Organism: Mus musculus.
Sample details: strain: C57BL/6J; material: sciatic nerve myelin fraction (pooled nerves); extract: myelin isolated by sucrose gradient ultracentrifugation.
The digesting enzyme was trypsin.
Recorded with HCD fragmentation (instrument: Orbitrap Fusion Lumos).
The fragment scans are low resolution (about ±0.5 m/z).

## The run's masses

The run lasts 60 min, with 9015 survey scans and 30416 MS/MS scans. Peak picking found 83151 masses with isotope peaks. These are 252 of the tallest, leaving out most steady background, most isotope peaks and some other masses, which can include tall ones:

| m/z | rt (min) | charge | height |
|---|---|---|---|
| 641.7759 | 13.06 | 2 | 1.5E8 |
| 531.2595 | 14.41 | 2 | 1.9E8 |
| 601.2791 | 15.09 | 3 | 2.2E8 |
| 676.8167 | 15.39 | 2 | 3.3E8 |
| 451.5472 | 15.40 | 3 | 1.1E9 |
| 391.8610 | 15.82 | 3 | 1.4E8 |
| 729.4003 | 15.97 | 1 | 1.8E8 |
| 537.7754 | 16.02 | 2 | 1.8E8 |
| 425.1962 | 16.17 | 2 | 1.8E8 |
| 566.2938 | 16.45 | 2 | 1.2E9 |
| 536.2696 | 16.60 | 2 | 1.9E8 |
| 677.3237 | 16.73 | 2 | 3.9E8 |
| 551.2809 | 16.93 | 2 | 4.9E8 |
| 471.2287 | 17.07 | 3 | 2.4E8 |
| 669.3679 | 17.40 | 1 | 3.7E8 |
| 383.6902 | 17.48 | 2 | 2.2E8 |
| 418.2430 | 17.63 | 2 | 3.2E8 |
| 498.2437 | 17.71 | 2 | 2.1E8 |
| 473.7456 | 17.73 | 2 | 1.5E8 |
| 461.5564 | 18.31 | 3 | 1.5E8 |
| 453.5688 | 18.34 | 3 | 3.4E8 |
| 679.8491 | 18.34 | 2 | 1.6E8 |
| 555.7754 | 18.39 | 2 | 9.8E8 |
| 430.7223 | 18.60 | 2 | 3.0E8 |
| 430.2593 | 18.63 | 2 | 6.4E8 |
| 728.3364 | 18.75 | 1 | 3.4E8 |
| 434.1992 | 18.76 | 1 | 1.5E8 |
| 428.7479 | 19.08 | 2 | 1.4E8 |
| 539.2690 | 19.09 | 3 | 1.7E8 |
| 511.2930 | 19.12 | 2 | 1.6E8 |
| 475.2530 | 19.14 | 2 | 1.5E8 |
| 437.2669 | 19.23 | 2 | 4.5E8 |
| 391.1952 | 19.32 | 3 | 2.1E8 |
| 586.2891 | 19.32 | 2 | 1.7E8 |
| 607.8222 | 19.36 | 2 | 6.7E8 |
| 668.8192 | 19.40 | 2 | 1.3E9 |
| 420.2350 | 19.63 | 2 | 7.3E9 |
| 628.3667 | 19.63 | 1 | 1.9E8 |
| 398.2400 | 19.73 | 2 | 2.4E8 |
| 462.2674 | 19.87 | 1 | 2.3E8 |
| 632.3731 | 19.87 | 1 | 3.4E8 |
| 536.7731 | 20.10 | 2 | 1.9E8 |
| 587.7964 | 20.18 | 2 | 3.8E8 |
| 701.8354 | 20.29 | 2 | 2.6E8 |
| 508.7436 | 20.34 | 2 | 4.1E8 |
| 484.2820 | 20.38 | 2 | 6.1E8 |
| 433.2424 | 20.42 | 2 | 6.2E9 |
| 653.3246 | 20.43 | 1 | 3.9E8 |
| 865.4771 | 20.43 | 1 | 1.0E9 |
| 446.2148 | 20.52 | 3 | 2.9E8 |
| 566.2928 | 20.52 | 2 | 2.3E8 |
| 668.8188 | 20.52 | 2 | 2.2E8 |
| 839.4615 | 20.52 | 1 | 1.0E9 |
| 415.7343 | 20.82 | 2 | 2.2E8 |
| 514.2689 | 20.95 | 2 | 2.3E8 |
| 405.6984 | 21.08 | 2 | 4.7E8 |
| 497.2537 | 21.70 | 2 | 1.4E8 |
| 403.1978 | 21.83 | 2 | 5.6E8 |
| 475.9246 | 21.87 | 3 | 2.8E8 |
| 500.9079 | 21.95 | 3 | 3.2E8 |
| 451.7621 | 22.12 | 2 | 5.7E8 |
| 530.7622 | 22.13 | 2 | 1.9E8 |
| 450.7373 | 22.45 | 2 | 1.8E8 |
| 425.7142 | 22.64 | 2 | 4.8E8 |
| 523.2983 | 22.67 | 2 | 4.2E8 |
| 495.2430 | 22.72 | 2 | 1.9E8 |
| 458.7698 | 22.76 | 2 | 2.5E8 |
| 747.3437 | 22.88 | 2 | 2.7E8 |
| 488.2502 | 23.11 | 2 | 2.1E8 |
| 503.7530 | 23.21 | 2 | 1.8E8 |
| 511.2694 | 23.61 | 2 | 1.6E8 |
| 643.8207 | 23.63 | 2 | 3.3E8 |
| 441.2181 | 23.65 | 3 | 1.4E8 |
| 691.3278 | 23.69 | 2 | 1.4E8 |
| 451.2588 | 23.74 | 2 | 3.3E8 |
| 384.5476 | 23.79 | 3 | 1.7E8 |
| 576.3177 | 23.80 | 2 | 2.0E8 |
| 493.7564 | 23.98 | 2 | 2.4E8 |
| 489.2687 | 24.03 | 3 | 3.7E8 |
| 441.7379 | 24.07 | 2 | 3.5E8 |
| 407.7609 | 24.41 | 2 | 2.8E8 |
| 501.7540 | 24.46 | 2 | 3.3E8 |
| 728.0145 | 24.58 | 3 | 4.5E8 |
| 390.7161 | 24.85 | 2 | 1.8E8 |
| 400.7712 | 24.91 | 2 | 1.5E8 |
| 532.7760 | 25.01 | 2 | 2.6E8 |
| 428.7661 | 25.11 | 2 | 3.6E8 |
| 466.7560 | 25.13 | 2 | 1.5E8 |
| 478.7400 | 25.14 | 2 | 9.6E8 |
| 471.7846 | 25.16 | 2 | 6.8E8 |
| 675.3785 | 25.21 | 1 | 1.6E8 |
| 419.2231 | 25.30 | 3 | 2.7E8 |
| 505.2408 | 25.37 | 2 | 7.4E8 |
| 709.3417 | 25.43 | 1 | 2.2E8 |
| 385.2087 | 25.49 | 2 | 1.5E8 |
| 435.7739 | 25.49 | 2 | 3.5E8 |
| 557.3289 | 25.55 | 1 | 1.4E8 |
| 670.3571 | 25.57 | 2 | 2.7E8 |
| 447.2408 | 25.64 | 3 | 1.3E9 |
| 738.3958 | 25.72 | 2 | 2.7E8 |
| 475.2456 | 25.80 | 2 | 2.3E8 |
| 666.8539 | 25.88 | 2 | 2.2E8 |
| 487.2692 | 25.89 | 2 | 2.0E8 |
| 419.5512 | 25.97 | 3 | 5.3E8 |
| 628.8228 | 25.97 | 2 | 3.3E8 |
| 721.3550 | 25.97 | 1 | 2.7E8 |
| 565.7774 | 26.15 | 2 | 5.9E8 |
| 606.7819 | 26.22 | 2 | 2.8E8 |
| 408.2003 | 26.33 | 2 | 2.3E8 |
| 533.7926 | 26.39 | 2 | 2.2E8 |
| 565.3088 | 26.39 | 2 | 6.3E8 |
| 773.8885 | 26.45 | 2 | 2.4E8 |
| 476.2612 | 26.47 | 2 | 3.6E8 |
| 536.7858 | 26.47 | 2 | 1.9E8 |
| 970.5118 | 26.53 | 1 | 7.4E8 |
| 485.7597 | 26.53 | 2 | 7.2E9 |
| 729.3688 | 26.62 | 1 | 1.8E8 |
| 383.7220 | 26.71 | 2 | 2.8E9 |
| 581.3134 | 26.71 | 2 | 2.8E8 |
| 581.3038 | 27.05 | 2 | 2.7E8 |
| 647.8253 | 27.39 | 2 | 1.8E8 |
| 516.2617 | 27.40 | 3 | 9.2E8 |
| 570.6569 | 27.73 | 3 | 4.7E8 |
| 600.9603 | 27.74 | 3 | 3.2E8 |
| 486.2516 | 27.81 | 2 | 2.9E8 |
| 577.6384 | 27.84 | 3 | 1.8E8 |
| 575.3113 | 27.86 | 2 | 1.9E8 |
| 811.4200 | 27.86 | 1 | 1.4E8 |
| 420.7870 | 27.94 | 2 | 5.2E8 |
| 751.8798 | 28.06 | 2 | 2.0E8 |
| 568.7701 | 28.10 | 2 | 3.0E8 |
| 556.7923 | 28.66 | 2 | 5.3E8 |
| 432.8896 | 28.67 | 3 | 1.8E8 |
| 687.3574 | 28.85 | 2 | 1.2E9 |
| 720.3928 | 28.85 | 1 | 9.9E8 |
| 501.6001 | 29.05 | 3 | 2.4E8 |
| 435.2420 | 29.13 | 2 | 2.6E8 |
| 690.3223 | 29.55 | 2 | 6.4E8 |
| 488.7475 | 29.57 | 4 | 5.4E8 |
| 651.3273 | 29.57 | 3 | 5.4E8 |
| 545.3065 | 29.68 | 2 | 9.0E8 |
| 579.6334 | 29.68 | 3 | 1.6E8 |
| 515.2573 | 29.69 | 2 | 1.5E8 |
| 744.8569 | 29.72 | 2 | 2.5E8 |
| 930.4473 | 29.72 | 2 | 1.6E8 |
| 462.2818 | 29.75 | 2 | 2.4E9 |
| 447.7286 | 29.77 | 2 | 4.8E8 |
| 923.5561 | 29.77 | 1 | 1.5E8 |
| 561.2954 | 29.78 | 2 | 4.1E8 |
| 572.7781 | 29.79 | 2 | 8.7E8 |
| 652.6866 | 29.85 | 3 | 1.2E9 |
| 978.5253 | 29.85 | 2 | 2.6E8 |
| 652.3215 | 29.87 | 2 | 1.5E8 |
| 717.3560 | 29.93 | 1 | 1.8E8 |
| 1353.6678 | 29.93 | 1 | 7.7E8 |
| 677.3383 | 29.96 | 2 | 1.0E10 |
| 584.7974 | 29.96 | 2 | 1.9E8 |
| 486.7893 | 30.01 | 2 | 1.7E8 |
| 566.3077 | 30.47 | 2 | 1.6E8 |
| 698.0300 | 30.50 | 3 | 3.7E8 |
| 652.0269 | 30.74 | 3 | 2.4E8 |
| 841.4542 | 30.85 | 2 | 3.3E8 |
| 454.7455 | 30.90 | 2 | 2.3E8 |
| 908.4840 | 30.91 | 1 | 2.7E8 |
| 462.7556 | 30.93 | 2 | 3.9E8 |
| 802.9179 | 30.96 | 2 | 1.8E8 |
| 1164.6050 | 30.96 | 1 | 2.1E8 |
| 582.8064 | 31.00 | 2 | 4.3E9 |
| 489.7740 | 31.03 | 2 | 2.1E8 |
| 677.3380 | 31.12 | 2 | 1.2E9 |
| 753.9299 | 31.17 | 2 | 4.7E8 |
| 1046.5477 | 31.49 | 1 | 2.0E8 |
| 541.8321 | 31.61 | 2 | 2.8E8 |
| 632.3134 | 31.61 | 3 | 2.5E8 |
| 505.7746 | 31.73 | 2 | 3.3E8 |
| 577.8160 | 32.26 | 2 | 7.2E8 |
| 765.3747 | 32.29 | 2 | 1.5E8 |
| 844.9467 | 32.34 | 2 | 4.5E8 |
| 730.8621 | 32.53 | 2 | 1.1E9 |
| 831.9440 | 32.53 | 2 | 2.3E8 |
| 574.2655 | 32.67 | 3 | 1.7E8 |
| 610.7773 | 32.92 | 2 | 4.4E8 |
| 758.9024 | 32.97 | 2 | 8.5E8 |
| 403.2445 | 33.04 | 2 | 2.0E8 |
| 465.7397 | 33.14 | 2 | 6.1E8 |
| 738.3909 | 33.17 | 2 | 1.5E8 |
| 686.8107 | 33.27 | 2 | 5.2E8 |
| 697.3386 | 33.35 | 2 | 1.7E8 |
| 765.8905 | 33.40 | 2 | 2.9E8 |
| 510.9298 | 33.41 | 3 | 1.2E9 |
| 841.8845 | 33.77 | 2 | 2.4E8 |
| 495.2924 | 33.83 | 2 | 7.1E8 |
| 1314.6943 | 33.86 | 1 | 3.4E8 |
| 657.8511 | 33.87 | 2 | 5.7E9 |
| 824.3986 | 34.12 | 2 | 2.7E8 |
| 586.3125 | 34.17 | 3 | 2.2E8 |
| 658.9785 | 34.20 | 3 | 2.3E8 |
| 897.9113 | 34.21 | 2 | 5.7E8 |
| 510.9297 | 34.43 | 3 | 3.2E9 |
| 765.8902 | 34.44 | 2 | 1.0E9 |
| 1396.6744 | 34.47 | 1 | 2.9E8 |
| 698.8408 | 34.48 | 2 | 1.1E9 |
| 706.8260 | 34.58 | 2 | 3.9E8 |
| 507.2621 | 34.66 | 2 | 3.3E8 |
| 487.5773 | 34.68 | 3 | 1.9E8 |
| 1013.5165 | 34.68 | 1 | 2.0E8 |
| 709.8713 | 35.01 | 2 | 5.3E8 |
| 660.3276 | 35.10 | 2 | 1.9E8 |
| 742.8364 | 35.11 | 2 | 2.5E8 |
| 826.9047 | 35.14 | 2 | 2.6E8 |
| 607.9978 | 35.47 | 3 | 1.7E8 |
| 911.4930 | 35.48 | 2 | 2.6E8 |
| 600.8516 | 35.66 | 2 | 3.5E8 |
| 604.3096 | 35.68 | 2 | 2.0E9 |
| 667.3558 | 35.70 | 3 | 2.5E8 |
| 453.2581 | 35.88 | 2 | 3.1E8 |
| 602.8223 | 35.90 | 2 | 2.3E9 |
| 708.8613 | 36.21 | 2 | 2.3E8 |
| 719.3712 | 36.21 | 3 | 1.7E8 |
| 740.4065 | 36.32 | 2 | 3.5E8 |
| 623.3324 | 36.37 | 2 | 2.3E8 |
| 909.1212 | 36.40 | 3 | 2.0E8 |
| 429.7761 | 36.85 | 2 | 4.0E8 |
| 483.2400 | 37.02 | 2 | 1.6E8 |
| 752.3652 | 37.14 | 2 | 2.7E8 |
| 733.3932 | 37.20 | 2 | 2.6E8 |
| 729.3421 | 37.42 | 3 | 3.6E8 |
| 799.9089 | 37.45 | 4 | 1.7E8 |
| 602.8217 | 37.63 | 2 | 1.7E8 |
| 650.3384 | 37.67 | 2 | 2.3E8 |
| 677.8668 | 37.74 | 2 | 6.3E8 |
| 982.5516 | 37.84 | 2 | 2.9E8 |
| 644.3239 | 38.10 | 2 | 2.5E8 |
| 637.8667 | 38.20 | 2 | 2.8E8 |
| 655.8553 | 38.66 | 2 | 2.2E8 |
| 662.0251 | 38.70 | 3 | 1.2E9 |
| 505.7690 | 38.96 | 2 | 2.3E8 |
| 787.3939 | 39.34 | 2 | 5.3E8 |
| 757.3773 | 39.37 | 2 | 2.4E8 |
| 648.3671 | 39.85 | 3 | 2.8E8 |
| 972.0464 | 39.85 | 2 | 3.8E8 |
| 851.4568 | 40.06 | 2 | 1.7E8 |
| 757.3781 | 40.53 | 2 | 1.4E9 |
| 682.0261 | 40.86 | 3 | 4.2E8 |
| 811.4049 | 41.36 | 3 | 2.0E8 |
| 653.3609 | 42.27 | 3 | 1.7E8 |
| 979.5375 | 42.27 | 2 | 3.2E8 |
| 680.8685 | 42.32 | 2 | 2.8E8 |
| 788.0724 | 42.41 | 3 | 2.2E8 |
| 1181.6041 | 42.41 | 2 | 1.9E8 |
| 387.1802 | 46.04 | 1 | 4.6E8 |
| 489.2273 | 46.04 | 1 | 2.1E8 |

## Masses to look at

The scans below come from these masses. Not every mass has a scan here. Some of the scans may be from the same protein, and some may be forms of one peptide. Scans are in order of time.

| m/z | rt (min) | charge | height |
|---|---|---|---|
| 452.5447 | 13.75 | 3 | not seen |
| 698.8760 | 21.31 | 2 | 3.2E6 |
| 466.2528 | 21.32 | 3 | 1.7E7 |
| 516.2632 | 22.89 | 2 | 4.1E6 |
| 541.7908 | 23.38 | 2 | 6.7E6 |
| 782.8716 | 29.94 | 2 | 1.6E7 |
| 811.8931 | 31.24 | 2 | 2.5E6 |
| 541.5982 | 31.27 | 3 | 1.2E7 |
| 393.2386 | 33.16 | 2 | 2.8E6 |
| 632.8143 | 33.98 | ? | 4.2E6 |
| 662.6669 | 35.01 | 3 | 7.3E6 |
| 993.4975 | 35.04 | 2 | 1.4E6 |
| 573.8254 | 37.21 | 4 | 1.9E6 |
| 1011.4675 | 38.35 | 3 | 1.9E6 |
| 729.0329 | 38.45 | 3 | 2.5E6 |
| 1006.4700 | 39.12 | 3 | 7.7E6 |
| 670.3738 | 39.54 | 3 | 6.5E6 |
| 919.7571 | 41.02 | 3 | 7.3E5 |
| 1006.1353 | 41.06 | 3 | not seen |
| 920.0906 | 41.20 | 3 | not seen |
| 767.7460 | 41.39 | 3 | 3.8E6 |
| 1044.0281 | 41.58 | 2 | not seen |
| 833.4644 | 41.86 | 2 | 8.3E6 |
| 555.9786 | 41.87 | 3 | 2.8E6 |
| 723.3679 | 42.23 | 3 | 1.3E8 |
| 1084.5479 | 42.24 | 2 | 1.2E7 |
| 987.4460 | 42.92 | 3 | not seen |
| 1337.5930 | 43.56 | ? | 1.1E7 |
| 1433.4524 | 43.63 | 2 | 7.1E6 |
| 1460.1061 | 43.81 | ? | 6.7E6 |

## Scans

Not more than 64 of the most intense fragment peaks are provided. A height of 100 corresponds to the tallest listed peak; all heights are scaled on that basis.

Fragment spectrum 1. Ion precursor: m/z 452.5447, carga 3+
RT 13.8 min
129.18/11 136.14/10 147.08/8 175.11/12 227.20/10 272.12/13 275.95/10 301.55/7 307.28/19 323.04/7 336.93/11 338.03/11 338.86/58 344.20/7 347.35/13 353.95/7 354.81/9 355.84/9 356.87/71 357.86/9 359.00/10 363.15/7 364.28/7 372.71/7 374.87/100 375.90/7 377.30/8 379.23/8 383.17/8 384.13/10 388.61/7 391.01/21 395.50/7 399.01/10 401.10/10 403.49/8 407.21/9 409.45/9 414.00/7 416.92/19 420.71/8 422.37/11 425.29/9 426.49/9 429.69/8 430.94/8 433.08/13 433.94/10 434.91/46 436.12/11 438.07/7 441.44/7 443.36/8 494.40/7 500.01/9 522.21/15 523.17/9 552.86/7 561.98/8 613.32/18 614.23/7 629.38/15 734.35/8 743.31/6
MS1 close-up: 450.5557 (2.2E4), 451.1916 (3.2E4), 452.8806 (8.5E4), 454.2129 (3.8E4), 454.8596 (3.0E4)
Proposed peptide: ERDVENPDEPR, 99%
Source protein: Rab3 GTPase-activating protein non-catalytic subunit (Rab3gap2, Q8BMG7)
Fragment assignments: 307.28 -> y5^2, 613.32 -> y5, 629.38 -> b5, 272.12 -> y2, 175.11 -> y1, 401.10 -> y3 or b3, 384.13 -> b3-NH3 or y3-NH3, 383.17 -> b3-H2O or y3-H2O, 420.71 -> b7^2, 364.28 -> y6^2, 614.23 -> y5+i, 743.31 -> b6

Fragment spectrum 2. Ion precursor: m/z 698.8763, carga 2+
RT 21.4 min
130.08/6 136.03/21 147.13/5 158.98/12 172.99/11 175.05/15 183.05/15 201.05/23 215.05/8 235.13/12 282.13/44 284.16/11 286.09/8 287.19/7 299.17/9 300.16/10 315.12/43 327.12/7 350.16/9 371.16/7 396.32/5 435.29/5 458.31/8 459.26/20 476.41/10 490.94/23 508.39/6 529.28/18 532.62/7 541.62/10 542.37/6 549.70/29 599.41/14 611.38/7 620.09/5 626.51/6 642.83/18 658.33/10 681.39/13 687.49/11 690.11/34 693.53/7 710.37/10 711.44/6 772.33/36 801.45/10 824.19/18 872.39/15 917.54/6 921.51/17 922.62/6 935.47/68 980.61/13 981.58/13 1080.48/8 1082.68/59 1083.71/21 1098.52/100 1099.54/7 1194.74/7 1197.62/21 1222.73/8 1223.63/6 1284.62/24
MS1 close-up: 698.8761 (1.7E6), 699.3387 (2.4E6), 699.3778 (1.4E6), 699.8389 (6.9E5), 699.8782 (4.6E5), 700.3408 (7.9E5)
Proposed peptide: ASRPIANPNPGFR, 99%
Source protein: Dual specificity protein phosphatase 15 (Dusp15, Q8R4V2)
Fragment assignments: 1082.68 -> y10, 315.12 -> b3, 690.11 -> precursor-H2O^2, 1083.71 -> y10+i, 459.26 -> y4-NH3, 921.51 -> b9, 175.05 -> y1, 872.39 -> y8, 158.98 -> b2, 801.45 -> y7, 476.41 -> y4, 710.37 -> b7, 1222.73 -> b12, 1223.63 -> b12+i, 508.39 -> b5-NH3, 922.62 -> b9+i, 620.09 -> y11^2

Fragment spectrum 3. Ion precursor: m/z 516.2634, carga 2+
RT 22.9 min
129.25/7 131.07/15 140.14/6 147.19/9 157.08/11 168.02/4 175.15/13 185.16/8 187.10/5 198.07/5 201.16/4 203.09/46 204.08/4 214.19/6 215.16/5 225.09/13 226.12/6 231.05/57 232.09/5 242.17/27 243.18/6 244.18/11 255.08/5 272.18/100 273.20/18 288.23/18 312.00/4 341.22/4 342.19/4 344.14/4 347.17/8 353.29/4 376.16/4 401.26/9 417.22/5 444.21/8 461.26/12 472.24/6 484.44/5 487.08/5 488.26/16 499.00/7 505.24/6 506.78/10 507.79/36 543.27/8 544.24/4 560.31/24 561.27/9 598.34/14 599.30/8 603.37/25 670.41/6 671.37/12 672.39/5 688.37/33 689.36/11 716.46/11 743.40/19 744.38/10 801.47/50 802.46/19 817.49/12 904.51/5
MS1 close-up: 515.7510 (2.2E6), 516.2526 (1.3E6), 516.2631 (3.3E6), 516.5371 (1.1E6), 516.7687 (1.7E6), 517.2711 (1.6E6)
Proposed peptide: TEIQVNCPK, 99%
Source protein: Synaptophysin-like protein 1 (Sypl1, O09117)
Fragment assignments: 231.05 -> b2, 801.47 -> y7, 203.09 -> a2, 688.37 -> y6, 560.31 -> y5, 802.46 -> y7+i, 671.37 -> y6-NH3, 461.26 -> y4, 244.18 -> y2, 689.36 -> y6+i, 401.26 -> y7^2, 147.19 -> y1, 561.27 -> y5+i, 444.21 -> y4-NH3, 543.27 -> y5-NH3, 347.17 -> y3, 472.24 -> b4, 672.39 -> y6-NH3+i, 344.14 -> b3

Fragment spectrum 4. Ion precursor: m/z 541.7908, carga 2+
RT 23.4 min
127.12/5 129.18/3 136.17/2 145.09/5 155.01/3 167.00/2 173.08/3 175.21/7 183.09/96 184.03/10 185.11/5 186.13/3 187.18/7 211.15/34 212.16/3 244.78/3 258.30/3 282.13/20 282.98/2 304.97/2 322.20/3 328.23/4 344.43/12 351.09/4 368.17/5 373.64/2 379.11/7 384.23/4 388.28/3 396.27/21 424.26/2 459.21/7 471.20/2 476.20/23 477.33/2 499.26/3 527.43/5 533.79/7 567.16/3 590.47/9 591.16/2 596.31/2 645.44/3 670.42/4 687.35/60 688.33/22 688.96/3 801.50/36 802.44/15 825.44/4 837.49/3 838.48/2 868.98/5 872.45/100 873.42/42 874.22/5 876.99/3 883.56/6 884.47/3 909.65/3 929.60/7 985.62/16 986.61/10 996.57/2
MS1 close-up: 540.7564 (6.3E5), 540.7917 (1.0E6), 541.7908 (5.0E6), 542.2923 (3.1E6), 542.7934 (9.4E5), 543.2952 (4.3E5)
Relative to scan 2, the neutral mass is about 314.17 Da lighter. The peaks in common include scan 2's y1, y4, y7 and y8. Shifted by that mass: scan 2's b7 to 396.27 (b4 here).
Proposed peptide: PIANPNPGFR, 99%
Source protein: Dual specificity protein phosphatase 15 (Dusp15, Q8R4V2)
Fragment assignments: 872.45 -> y8, 183.09 -> a2, 687.35 -> y6, 873.42 -> y8+i, 801.50 -> y7, 211.15 -> b2, 476.20 -> y4, 688.33 -> y6+i, 396.27 -> b4, 282.13 -> b3, 985.62 -> y9, 802.44 -> y7+i, 344.43 -> y6^2, 986.61 -> y9+i, 590.47 -> y5, 459.21 -> y4-NH3, 175.21 -> y1, 368.17 -> a4, 670.42 -> y6-NH3, 322.20 -> y2, 477.33 -> y4+i

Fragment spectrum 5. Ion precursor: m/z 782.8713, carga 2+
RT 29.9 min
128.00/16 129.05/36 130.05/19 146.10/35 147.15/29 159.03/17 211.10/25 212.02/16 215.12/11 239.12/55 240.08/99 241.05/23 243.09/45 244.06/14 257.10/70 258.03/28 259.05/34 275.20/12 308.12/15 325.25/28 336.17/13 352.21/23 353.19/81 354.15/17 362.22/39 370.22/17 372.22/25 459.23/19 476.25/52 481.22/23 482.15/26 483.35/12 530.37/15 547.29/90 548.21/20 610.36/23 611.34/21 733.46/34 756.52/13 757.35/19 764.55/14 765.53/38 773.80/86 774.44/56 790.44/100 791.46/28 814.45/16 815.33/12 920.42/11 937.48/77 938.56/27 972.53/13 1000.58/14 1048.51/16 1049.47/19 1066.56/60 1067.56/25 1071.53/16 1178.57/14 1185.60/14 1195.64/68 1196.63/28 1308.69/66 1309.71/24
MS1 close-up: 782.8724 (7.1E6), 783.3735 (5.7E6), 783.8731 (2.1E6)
Proposed peptide: QQLEEFGWANSQK, 99%
Source protein: Dual specificity protein phosphatase 15 (Dusp15, Q8R4V2)
Fragment assignments: 790.44 -> y7, 240.08 -> b2-NH3, 547.29 -> y5, 773.80 -> precursor-H2O^2, 353.19 -> b3-NH3, 937.48 -> y8, 257.10 -> b2, 1195.64 -> y10, 1308.69 -> y11, 1066.56 -> y9, 239.12 -> b2-H2O, 476.25 -> y4, 362.22 -> y3, 129.05 -> y1-H2O, 733.46 -> y6, 147.15 -> y1, 791.46 -> y7+i, 1196.63 -> y10+i, 938.56 -> y8+i, 1067.56 -> y9+i, 1309.71 -> y11+i, 481.22 -> b4-H2O, 610.36 -> b5-H2O, 352.21 -> b3-H2O, 548.21 -> y5+i, 1049.47 -> y9-NH3, 459.23 -> y4-NH3, 757.35 -> b6-H2O, 159.03 -> imm(W), 354.15 -> b3-NH3+i, 370.22 -> b3, 1048.51 -> y9-H2O, 814.45 -> b7-H2O, 1071.53 -> b9-H2O, 530.37 -> y5-NH3, 1000.58 -> b8-H2O, 1178.57 -> y10-NH3, 1185.60 -> b10-H2O, 275.20 -> y2, 920.42 -> y8-NH3

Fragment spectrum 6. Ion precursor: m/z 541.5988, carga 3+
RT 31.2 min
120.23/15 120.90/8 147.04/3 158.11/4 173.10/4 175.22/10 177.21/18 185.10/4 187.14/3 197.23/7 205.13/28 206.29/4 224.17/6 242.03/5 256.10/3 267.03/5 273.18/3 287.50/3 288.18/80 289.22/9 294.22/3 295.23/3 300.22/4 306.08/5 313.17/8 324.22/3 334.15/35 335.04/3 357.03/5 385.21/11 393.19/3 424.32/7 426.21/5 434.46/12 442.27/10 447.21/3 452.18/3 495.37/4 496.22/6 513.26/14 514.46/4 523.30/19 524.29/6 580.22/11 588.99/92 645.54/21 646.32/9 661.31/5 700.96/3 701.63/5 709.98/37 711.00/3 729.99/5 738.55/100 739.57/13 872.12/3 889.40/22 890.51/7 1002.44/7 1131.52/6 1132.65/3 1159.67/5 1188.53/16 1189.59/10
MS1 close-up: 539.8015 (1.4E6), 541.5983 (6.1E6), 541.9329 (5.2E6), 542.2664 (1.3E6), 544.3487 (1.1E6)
Proposed peptide: FGEIPFRDEEDLR, 99%
Source protein: Dual specificity protein phosphatase 15 (Dusp15, Q8R4V2)
Fragment assignments: 738.55 -> y12^2, 588.99 -> y9^2, 288.18 -> y2, 709.98 -> y11^2, 334.15 -> b3, 205.13 -> b2, 645.54 -> y10^2, 177.21 -> a2, 120.23 -> imm(F), 580.22 -> y9-H2O^2 or y9-NH3^2, 385.21 -> y3-H2O, 175.22 -> y1, 424.32 -> b7^2, 661.31 -> y5, 158.11 -> y1-NH3, 187.14 -> b2-H2O, 447.21 -> b4

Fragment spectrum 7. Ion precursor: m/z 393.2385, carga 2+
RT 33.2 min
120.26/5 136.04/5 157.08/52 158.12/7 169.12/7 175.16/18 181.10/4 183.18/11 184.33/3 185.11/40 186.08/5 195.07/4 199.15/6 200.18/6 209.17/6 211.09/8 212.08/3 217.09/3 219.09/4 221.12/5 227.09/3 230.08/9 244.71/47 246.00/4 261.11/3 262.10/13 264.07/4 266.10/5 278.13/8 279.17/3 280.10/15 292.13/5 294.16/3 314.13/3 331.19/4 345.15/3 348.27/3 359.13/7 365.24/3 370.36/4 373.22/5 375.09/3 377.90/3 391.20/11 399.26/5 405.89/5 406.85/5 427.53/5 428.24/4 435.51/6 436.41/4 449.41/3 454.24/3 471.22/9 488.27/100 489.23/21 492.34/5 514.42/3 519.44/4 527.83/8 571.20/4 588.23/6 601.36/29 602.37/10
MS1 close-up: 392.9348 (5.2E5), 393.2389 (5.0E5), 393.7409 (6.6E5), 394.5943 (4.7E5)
Proposed peptide: ALLPLCR, 99%
Source protein: Dual specificity protein phosphatase 15 (Dusp15, Q8R4V2)
Fragment assignments: 488.27 -> y4, 157.08 -> a2 or y1-H2O, 244.71 -> y4^2, 185.11 -> b2, 601.36 -> y5, 489.23 -> y4+i, 175.16 -> y1, 280.10 -> b3-H2O, 391.20 -> y3, 602.37 -> y5+i, 471.22 -> y4-NH3, 278.13 -> y2, 373.22 -> y3-H2O, 261.11 -> y2-NH3

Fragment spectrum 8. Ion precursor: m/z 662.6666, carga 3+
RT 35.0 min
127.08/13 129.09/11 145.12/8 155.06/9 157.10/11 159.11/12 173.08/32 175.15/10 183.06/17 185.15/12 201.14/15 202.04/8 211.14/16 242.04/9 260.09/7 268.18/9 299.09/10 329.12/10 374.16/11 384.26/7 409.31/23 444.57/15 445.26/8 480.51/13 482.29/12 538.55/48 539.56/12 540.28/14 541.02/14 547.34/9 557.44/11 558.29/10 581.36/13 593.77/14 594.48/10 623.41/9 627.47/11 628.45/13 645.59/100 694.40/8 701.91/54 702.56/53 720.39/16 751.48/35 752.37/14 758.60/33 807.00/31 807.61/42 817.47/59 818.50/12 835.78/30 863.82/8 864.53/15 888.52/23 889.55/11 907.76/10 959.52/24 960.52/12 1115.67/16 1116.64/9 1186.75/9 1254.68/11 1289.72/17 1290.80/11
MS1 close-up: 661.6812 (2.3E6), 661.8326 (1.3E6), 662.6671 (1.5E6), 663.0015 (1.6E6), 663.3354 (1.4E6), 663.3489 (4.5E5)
Proposed peptide: GDSGGPLLCAGVAHGIVSYGR, 99%
Source protein: Mast cell protease 4 (Mcpt4, P21812)
Fragment assignments: 645.59 -> y13^2, 701.91 -> y14^2, 538.55 -> y16^3, 751.48 -> y7, 758.60 -> y15^2, 173.08 -> b2, 807.00 -> y16^2, 835.78 -> y17^2, 959.52 -> y9, 888.52 -> y8, 1289.72 -> y13, 1115.67 -> y11, 541.02 -> b13-H2O^2, 593.77 -> y12^2, 752.37 -> y7+i, 581.36 -> y5, 480.51 -> y9^2, 482.29 -> y4, 960.52 -> y9+i, 1290.80 -> y13+i, 889.55 -> y8+i, 557.44 -> y17^3, 374.16 -> b5, 907.76 -> y19^2, 299.09 -> b4-H2O, 175.15 -> y1, 242.04 -> b3-H2O or y4^2, 1186.75 -> y12, 1116.64 -> y11+i, 155.06 -> b2-H2O, 145.12 -> a2, 694.40 -> y6, 260.09 -> b3

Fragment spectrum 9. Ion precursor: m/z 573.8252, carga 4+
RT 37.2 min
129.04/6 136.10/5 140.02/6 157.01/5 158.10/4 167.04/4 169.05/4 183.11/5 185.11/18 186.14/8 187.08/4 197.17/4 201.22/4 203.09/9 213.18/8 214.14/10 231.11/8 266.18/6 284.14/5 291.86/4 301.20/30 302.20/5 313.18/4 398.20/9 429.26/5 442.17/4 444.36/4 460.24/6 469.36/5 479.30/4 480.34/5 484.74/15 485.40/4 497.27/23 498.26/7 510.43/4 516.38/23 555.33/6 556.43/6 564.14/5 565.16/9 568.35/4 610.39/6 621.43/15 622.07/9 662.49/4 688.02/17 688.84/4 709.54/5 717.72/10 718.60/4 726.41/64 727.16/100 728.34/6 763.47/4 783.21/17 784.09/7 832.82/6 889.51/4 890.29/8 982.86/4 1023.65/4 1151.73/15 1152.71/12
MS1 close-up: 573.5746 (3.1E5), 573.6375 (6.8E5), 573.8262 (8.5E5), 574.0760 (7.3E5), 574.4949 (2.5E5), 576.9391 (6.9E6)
Proposed peptide: ETPSVNVIPLPRPSDFIKPGK picked at isotope +1, 90%
Source protein: Mast cell protease 4 (Mcpt4, P21812)
Fragment assignments: 726.41 -> y13^2, 301.20 -> y3, 688.02 -> y19^3, 783.21 -> y14^2, 621.43 -> y11^2, 484.74 -> y13^3, 203.09 -> a2, 398.20 -> b4-NH3, 231.11 -> b2, 213.18 -> b2-H2O, 610.39 -> b6-H2O, 284.14 -> y3-NH3, 429.26 -> y4, 982.86 -> y18^2, 889.51 -> y16^2

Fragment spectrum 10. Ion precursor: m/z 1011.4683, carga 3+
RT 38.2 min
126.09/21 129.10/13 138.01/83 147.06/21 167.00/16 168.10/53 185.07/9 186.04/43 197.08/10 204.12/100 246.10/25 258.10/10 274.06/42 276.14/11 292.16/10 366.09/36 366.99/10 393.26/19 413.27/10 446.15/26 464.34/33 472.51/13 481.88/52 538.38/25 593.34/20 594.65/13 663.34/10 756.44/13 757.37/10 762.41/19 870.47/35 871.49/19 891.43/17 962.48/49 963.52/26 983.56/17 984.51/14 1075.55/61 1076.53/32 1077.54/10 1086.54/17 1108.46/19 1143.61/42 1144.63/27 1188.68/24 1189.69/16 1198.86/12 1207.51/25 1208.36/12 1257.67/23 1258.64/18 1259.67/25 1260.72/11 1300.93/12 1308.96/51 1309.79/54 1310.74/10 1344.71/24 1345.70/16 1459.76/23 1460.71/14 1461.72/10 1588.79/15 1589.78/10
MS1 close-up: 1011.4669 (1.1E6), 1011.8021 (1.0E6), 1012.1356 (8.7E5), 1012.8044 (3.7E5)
Proposed peptide: M[Oxidation]KEEEVEALLAGQEDSNGCINYEAFVK, 99%
Source protein: Myosin light chain 1/3, skeletal muscle isoform (Myl1, P05977)
Fragment assignments: 1075.55 -> b9, 481.88 -> b8^2, 962.48 -> b8, 1143.61 -> y10, 870.47 -> y7, 464.34 -> y4, 1076.53 -> b9+i, 1144.63 -> y10+i, 446.15 -> b7^2, 963.52 -> b8+i, 246.10 -> y2, 1259.67 -> b11, 538.38 -> b9^2, 1344.71 -> y12, 1188.68 -> b10, 1257.67 -> y11, 1459.76 -> y13, 147.06 -> y1, 593.34 -> y5, 762.41 -> b6, 393.26 -> y3, 871.49 -> y7+i, 1258.64 -> y11+i, 891.43 -> b7, 983.56 -> y8, 1086.54 -> y9, 1345.70 -> y12+i, 1189.69 -> b10+i, 1588.79 -> y14, 1460.71 -> y13+i, 756.44 -> y6, 129.10 -> y1-H2O, 276.14 -> b2, 1260.72 -> b11+i, 1589.78 -> y14+i, 663.34 -> b5, 258.10 -> b2-H2O

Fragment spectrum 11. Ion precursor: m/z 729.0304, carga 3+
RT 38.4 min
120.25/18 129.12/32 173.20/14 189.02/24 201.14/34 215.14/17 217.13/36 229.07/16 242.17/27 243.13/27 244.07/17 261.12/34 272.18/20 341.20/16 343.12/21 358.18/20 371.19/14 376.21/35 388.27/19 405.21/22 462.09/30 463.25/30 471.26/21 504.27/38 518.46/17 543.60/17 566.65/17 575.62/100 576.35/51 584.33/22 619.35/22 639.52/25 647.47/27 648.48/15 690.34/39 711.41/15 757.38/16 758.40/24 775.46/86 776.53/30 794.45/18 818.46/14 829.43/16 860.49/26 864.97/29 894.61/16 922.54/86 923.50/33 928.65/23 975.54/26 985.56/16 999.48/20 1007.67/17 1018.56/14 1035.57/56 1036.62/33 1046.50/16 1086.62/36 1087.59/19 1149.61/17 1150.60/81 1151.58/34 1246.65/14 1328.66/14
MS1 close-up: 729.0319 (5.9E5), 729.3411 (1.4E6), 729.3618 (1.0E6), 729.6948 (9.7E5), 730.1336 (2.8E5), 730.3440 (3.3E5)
Proposed peptide: KIEFEQFLPM[Oxidation]MQAISN[Deamidated]NK, 65%; or KIEFEQFLPMM[Oxidation]QAISN[Deamidated]NK, 20%; or KIEFEQFLP[Oxidation]MMQAISN[Deamidated]NK, 10%
These differ only in where the modification sits.
Source protein: Myosin light chain 1/3, skeletal muscle isoform (Myl1, P05977)
Fragment assignments for the leading candidate: 575.62 -> y10^2, 922.54 -> b7, 775.46 -> y7 or b6, 1150.60 -> y10, 1035.57 -> b8, 576.35 -> y5, 376.21 -> y3, 1151.58 -> y10+i, 261.12 -> y2, 923.50 -> b7+i, 1036.62 -> b8+i, 129.12 -> y1-H2O, 462.09 -> b7^2, 463.25 -> y4, 242.17 -> b2, 243.13 -> y2-H2O, 647.47 -> y6 or b5, 758.40 -> b6-NH3 or y7-NH3, 619.35 -> a5, 358.18 -> y3-H2O, 388.27 -> b6^2 or y7^2, 120.25 -> imm(F), 757.38 -> b6-H2O or y7-H2O, 371.19 -> b3, 1246.65 -> y11-NH3, 1018.56 -> b8-NH3

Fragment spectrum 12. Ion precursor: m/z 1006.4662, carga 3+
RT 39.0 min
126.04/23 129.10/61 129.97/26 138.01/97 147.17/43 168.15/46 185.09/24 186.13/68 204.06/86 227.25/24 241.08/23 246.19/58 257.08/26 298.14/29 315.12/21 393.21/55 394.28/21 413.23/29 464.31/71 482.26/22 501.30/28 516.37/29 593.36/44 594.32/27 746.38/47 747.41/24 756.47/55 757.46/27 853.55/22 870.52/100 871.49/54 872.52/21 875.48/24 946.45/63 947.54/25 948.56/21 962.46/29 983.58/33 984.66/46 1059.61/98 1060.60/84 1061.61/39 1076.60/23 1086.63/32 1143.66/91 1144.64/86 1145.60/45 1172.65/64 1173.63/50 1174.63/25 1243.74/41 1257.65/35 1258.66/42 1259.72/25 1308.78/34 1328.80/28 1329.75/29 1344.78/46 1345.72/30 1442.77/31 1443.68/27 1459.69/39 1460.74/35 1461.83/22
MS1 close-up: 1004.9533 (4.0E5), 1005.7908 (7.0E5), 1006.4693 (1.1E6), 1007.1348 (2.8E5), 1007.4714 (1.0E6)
Compared with scan 10, this peptide measures about 15.01 Da lighter. The peaks in common include that scan's y3, y4, y5, y6, y7, y8, y9 and y10.
Proposed peptide: MKEEEVEALLAGQEDSN[Deamidated]GCINYEAFVK, 65%; or MKEEEVEALLAGQEDSNGCINYEAFVK picked at isotope +1, 25%; or MKEEEVEALLAGQ[Deamidated]EDSNGCINYEAFVK, 5%
Source protein: Myosin light chain 1/3, skeletal muscle isoform (Myl1, P05977)
Fragment assignments for the leading candidate: 870.52 -> y7, 1059.61 -> b9, 1143.66 -> y10, 1060.60 -> b9+i, 464.31 -> y4, 1172.65 -> b10, 946.45 -> b8, 129.10 -> y1-H2O, 246.19 -> y2, 393.21 -> y3, 756.47 -> y6, 871.49 -> y7+i, 1173.63 -> b10+i, 746.38 -> b6, 593.36 -> y5, 147.17 -> y1, 1258.66 -> y11, 1243.74 -> b11, 983.58 -> y8, 1086.63 -> y9, 501.30 -> b4-NH3, 757.46 -> y6+i, 947.54 -> b8+i, 1259.72 -> y11+i, 747.41 -> b6+i, 875.48 -> b7, 853.55 -> y7-NH3, 394.28 -> y3+i

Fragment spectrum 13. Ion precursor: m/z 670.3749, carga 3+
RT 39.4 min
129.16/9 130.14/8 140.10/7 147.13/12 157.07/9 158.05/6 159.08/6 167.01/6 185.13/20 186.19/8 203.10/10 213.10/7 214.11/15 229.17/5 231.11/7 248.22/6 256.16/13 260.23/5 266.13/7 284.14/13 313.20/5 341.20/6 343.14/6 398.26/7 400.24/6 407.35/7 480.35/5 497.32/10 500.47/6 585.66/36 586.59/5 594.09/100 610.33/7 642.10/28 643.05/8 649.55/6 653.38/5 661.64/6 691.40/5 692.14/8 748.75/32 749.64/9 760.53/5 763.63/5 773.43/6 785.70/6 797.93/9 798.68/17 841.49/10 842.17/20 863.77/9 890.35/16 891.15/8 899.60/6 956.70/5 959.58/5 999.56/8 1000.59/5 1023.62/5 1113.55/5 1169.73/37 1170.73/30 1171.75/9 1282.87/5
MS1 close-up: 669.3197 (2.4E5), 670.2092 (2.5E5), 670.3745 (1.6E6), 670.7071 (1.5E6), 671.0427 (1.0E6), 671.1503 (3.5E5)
Proposed peptide: ETPSVNVIPLPRPSDFIK, 99%
Source protein: Mast cell protease 4 (Mcpt4, P21812)
Fragment assignments: 594.09 -> y16^3, 1169.73 -> y10, 585.66 -> y10^2, 748.75 -> y13^2, 1170.73 -> y10+i, 642.10 -> y11^2, 890.35 -> y16^2, 214.11 -> b2-NH3, 147.13 -> y1, 841.49 -> y15^2, 203.10 -> a2, 797.93 -> y14^2, 129.16 -> y1-H2O, 213.10 -> b2-H2O, 407.35 -> y3, 231.11 -> b2, 610.33 -> b6-H2O, 1282.87 -> y11, 260.23 -> y2, 691.40 -> y12^2, 480.35 -> y8^2, 959.58 -> y8

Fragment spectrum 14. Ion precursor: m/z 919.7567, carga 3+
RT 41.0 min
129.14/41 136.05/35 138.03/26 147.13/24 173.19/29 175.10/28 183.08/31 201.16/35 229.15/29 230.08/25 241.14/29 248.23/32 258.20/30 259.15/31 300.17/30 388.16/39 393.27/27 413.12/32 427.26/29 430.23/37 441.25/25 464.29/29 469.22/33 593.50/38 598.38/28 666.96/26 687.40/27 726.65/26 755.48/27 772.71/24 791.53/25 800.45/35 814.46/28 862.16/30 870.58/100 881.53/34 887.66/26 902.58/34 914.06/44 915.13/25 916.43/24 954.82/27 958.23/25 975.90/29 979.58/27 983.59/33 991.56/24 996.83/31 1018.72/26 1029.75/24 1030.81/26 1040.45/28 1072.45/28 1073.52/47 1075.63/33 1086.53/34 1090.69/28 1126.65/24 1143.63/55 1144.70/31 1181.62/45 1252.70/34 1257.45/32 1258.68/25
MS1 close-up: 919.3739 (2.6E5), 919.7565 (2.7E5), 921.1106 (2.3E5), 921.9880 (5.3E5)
Compared with scan 10, the neutral mass is about 275.13 Da lighter. The peaks in common include that scan's y1, y3, y4, y5, y7, y8, y9 and y10. Moved by the same mass: that scan's b5 to 388.16 (b3 here), b8 to 687.40 (b6 here), b9 to 800.45 (b7 here).
Proposed peptide: EEEVEALLAGQEDSNGCINYEAFVK, 99%
Source protein: Myosin light chain 1/3, skeletal muscle isoform (Myl1, P05977)
Fragment assignments: 870.58 -> y7, 1143.63 -> y10, 914.06 -> precursor-H2O^3, 129.14 -> y1-H2O, 388.16 -> b3, 593.50 -> y5, 800.45 -> b7, 136.05 -> imm(Y), 1086.53 -> y9, 983.59 -> y8, 469.22 -> b4-H2O, 259.15 -> b2, 1144.70 -> y10+i, 229.15 -> y2-NH3, 241.14 -> b2-H2O, 464.29 -> y4, 598.38 -> b5-H2O, 393.27 -> y3, 979.58 -> y18^2, 687.40 -> b6, 887.66 -> y16^2, 1126.65 -> y10-NH3, 147.13 -> y1

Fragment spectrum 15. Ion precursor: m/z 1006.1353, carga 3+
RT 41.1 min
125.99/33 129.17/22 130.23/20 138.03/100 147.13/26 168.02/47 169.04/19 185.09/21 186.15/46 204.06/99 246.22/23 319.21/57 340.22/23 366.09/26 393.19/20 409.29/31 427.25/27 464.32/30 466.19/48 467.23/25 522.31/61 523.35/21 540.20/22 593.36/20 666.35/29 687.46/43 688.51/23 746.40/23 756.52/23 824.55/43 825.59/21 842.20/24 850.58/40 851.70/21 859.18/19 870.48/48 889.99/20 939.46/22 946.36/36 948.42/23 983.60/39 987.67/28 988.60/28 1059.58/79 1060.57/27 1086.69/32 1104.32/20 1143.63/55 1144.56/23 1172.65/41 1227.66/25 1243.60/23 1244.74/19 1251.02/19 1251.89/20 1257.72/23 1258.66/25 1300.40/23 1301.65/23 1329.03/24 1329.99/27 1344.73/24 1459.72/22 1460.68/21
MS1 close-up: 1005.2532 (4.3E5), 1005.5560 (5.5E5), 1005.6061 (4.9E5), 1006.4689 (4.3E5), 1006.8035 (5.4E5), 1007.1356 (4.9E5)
Relative to scan 10, this peptide measures about 16.00 Da lighter. The peaks in common include that scan's y6, y7, y8, y9, y10, y11, y12 and y13. Shifted by that mass: scan 10's b6 to 746.40, b8 to 946.36, b9 to 1059.58, b10 to 1172.65, b11 to 1243.60.
Proposed peptide: MKEEEVEALLAGQEDSNGCINYEAFVK, 99%
Source protein: Myosin light chain 1/3, skeletal muscle isoform (Myl1, P05977)
Fragment assignments: 1059.58 -> b9, 1143.63 -> y10, 870.48 -> y7, 1172.65 -> b10, 983.60 -> y8, 946.36 -> b8, 1086.69 -> y9, 464.32 -> y4, 1060.57 -> b9+i, 147.13 -> y1, 1344.73 -> y12, 246.22 -> y2, 1243.60 -> b11, 1144.56 -> y10+i, 746.40 -> b6, 1257.72 -> y11, 756.52 -> y6, 1459.72 -> y13, 129.17 -> y1-H2O, 1460.68 -> y13+i, 393.19 -> y3, 593.36 -> y5, 1244.74 -> b11+i, 859.18 -> y15^2

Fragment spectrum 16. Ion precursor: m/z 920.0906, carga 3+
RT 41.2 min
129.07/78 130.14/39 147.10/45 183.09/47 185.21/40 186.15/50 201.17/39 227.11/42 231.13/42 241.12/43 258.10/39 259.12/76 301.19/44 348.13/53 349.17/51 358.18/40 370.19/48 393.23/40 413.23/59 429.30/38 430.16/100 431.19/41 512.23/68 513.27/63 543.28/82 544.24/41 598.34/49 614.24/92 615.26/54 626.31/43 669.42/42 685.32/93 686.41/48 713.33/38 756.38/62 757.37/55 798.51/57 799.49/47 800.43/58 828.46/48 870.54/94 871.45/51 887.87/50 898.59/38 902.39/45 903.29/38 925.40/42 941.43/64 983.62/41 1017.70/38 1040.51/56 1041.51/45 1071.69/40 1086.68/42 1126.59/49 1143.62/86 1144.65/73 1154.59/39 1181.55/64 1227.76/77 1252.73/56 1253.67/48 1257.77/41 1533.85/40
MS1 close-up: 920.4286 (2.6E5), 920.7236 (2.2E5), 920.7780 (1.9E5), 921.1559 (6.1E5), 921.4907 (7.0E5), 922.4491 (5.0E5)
Proposed peptide: EEEVEALLAGQEDSNGCINYEAFVK picked at isotope +1, 95%
Source protein: Myosin light chain 1/3, skeletal muscle isoform (Myl1, P05977)
Fragment assignments: 870.54 -> y7, 1143.62 -> y10, 259.12 -> b2, 1144.65 -> y10+i, 756.38 -> y6, 800.43 -> b7, 871.45 -> y7+i, 887.87 -> b17^2 or y16^2, 370.19 -> b3-H2O, 147.10 -> y1, 241.12 -> b2-H2O, 231.13 -> a2, 1086.68 -> y9, 983.62 -> y8, 1257.77 -> y11, 1071.69 -> y20^2, 393.23 -> y3

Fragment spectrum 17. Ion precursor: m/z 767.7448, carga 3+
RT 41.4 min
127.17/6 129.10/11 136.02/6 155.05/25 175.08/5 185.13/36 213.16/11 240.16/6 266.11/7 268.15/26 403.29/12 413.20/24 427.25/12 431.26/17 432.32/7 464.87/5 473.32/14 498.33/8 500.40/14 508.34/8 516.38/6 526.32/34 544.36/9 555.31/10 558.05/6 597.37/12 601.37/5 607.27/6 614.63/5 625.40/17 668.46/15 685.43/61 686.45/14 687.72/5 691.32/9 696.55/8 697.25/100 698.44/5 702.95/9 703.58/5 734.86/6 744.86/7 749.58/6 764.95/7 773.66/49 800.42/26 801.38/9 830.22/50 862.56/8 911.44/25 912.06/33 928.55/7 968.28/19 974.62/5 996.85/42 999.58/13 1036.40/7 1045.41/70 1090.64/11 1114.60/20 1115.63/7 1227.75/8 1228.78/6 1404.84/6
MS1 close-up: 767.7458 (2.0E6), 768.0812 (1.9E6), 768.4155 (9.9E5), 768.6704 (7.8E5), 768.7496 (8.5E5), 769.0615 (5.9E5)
Proposed peptide: VLPGLYLGNFIDAKDPDQLGR, 99%
Source protein: Dual specificity protein phosphatase 15 (Dusp15, Q8R4V2)
Fragment assignments: 697.25 -> y19^3, 1045.41 -> y19^2, 685.43 -> y6, 830.22 -> y15^2, 773.66 -> y14^2, 996.85 -> y18^2, 185.13 -> a2, 800.42 -> y7, 911.44 -> y16^2 or y8-NH3, 1114.60 -> y10, 968.28 -> y17^2, 625.40 -> b6-H2O, 668.46 -> y6-NH3, 686.45 -> y6+i, 500.40 -> y9^2, 473.32 -> y4, 999.58 -> y9, 213.16 -> b2, 801.38 -> y7+i, 1227.75 -> y11, 1115.63 -> y10+i, 928.55 -> y8, 744.86 -> y13^2, 558.05 -> y10^2, 136.02 -> imm(Y), 734.86 -> y20^3, 1228.78 -> y11+i, 464.87 -> y8^2, 175.08 -> y1, 614.63 -> y11^2

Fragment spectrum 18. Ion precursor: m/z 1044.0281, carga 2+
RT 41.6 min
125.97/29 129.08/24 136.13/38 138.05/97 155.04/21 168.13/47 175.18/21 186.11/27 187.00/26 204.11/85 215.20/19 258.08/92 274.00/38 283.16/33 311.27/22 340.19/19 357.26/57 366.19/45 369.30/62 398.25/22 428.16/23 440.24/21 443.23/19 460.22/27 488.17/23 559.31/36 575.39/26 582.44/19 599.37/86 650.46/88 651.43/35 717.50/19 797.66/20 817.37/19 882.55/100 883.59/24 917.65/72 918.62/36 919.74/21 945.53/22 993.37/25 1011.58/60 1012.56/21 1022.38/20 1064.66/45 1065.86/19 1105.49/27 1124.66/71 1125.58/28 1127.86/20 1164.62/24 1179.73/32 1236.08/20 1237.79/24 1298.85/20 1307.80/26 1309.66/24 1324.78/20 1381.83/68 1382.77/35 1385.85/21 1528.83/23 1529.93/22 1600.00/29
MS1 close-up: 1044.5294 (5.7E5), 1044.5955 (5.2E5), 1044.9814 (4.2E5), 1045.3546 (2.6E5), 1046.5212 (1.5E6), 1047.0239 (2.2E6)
Proposed peptide: DAAVMAFGSILEGPEPNQLK, 99%
Source protein: Importin subunit beta-1 (Kpnb1, P70168)
Fragment assignments: 882.55 -> y8, 258.08 -> b3, 599.37 -> y5, 1124.66 -> y10, 1381.83 -> y13, 1011.58 -> y9, 357.26 -> b4, 559.31 -> b6, 1382.77 -> y13+i, 1600.00 -> y15, 1125.58 -> y10+i, 460.22 -> a5, 1307.80 -> y12-NH3, 883.59 -> y8+i, 129.08 -> y1-H2O, 1237.79 -> y11, 488.17 -> b5, 1528.83 -> y14, 1529.93 -> y14+i, 945.53 -> b10-H2O, 1012.56 -> y9+i, 1324.78 -> y12, 340.19 -> b4-NH3, 582.44 -> y5-NH3

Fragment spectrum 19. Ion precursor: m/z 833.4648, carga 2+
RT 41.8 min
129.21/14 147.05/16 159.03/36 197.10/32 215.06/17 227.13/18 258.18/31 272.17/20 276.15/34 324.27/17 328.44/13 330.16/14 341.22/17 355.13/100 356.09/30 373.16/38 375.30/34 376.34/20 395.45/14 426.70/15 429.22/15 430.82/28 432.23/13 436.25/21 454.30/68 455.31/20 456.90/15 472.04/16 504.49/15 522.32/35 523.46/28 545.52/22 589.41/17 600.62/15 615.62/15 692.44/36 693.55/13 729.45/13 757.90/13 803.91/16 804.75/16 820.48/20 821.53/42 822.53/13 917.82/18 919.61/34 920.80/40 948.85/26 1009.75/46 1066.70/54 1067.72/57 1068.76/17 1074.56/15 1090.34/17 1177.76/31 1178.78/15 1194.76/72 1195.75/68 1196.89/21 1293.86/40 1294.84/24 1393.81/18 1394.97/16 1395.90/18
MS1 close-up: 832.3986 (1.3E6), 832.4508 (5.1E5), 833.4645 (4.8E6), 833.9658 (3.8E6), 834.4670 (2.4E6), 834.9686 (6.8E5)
Proposed peptide: SALTVQFVQGIFVEK, 99%
Source protein: Ras-related protein Rap-1A (Rap1a, P62835) (or a close relative)
Fragment assignments: 1194.76 -> y10, 1195.75 -> y10+i, 454.30 -> b5-H2O, 1066.70 -> y9, 1293.86 -> y11, 373.16 -> b4, 692.44 -> y6, 159.03 -> b2, 522.32 -> y4, 276.15 -> y2, 375.30 -> y3, 919.61 -> y8, 258.18 -> y2-H2O, 1294.84 -> y11+i, 272.17 -> b3, 455.31 -> b5-H2O+i, 820.48 -> y7, 147.05 -> y1, 129.21 -> y1-H2O, 693.55 -> y6+i, 729.45 -> b7-H2O

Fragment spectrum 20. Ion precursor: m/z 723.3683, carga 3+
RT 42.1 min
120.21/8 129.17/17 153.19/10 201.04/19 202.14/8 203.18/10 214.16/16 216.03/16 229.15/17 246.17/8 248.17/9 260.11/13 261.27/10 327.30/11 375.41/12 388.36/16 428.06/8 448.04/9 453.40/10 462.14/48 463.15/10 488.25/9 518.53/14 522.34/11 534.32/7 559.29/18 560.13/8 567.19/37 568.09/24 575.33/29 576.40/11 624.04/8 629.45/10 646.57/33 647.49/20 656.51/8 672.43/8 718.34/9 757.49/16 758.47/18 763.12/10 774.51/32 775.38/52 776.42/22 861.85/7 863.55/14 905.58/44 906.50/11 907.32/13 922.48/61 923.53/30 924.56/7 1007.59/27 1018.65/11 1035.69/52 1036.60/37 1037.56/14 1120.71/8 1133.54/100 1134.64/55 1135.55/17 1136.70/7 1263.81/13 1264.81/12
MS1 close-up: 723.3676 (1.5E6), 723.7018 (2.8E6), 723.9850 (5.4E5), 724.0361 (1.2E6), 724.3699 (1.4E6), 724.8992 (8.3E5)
Proposed peptide: KIEFEQFLPMMQAISNNK, 99%
Source protein: Myosin light chain 1/3, skeletal muscle isoform (Myl1, P05977)
Fragment assignments: 1133.54 -> y10, 922.48 -> b7, 1134.64 -> y10+i, 1035.69 -> b8, 775.38 -> b6, 462.14 -> y4 or b7^2, 905.58 -> y8, 567.19 -> b9^2 or y10^2, 646.57 -> y6, 774.51 -> y7, 923.53 -> b7+i, 575.33 -> y5, 776.42 -> b6+i, 758.47 -> b6-NH3, 129.17 -> y1-H2O, 757.49 -> b6-H2O or y7-NH3, 214.16 -> a2, 518.53 -> b4 or b8^2, 260.11 -> b4^2, 1263.81 -> b10, 375.41 -> y3, 1264.81 -> b10+i, 576.40 -> y5+i, 1018.65 -> b8-NH3 or y9-H2O, 906.50 -> y8+i, 629.45 -> b5-H2O or y6-NH3, 120.21 -> imm(F)

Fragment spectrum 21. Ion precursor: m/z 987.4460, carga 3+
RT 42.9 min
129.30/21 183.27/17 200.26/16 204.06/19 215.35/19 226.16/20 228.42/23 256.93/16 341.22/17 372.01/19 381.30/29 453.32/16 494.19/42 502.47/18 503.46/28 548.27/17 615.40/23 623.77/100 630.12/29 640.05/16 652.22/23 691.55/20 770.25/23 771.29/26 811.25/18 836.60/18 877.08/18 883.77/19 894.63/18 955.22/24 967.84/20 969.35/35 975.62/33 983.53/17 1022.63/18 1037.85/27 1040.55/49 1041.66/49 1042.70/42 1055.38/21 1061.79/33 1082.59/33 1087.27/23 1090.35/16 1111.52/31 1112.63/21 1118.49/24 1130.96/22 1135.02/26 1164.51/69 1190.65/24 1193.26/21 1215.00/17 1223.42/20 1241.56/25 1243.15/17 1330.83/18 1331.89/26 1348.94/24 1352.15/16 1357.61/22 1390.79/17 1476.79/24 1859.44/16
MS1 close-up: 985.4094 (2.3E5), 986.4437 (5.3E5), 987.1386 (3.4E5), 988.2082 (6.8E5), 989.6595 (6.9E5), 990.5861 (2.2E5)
Proposed peptide: unknown

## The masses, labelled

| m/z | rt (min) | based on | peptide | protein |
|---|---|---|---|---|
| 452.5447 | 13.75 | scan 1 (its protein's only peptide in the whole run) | ERDVENPDEPR | Rab3gap2 (rests on one peptide) |
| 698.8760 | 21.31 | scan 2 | ASRPIANPNPGFR | Dusp15 |
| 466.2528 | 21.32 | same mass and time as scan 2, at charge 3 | ASRPIANPNPGFR | Dusp15 |
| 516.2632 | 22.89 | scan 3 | TEIQVNCPK | Sypl1 |
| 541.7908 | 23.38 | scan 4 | PIANPNPGFR | Dusp15 |
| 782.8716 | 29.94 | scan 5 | QQLEEFGWANSQK | Dusp15 |
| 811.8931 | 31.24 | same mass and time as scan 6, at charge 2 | FGEIPFRDEEDLR | Dusp15 |
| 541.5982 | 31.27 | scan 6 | FGEIPFRDEEDLR | Dusp15 |
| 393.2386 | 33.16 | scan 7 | ALLPLCR | Dusp15 |
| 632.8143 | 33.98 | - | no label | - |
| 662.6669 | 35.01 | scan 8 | GDSGGPLLCAGVAHGIVSYGR | Mcpt4 |
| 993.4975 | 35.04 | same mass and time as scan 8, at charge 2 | GDSGGPLLCAGVAHGIVSYGR | Mcpt4 |
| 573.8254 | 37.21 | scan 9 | ETPSVNVIPLPRPSDFIKPGK picked at isotope +1 | Mcpt4 |
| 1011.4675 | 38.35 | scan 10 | M[Oxidation]KEEEVEALLAGQEDSNGCINYEAFVK | Myl1 |
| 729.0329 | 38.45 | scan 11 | KIEFEQFLPM[Oxidation]MQAISN[Deamidated]NK (site uncertain) | Myl1 |
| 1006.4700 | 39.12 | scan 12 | MKEEEVEALLAGQEDSN[Deamidated]GCINYEAFVK (modification uncertain) | Myl1 |
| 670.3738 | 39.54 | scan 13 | ETPSVNVIPLPRPSDFIK | Mcpt4 |
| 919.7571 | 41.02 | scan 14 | EEEVEALLAGQEDSNGCINYEAFVK | Myl1 |
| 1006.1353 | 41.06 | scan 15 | MKEEEVEALLAGQEDSNGCINYEAFVK | Myl1 |
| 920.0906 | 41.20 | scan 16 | EEEVEALLAGQEDSNGCINYEAFVK picked at isotope +1 | Myl1 |
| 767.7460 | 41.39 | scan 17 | VLPGLYLGNFIDAKDPDQLGR | Dusp15 |
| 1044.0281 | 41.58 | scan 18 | DAAVMAFGSILEGPEPNQLK | Kpnb1 |
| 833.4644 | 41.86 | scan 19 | SALTVQFVQGIFVEK | Rap1a (or a close relative) |
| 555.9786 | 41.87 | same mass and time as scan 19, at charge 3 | SALTVQFVQGIFVEK | Rap1a (or a close relative) |
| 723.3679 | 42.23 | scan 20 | KIEFEQFLPMMQAISNNK | Myl1 |
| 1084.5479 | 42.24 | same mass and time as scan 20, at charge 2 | KIEFEQFLPMMQAISNNK | Myl1 |
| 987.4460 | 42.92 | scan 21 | no label | - |
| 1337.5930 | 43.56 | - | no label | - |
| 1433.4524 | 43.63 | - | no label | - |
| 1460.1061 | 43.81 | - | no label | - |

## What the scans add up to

- Scans 2, 4, 5, 6, 7 and 17: 6 peptides of Dual specificity protein phosphatase 15 (Dusp15, Q8R4V2). These scans cover residues 8-28, 120-145 and 154-173 of its 235 residues.
- Scans 8, 9 and 13: 3 peptides of Mast cell protease 4 (Mcpt4, P21812). These scans cover residues 121-141 and 200-220 of its 246 residues.
- Scans 10, 11, 12, 14, 15, 16 and 20: 3 peptides of Myosin light chain 1/3, skeletal muscle isoform (Myl1, P05977). These scans cover residues 101-118 and 157-183 of its 188 residues.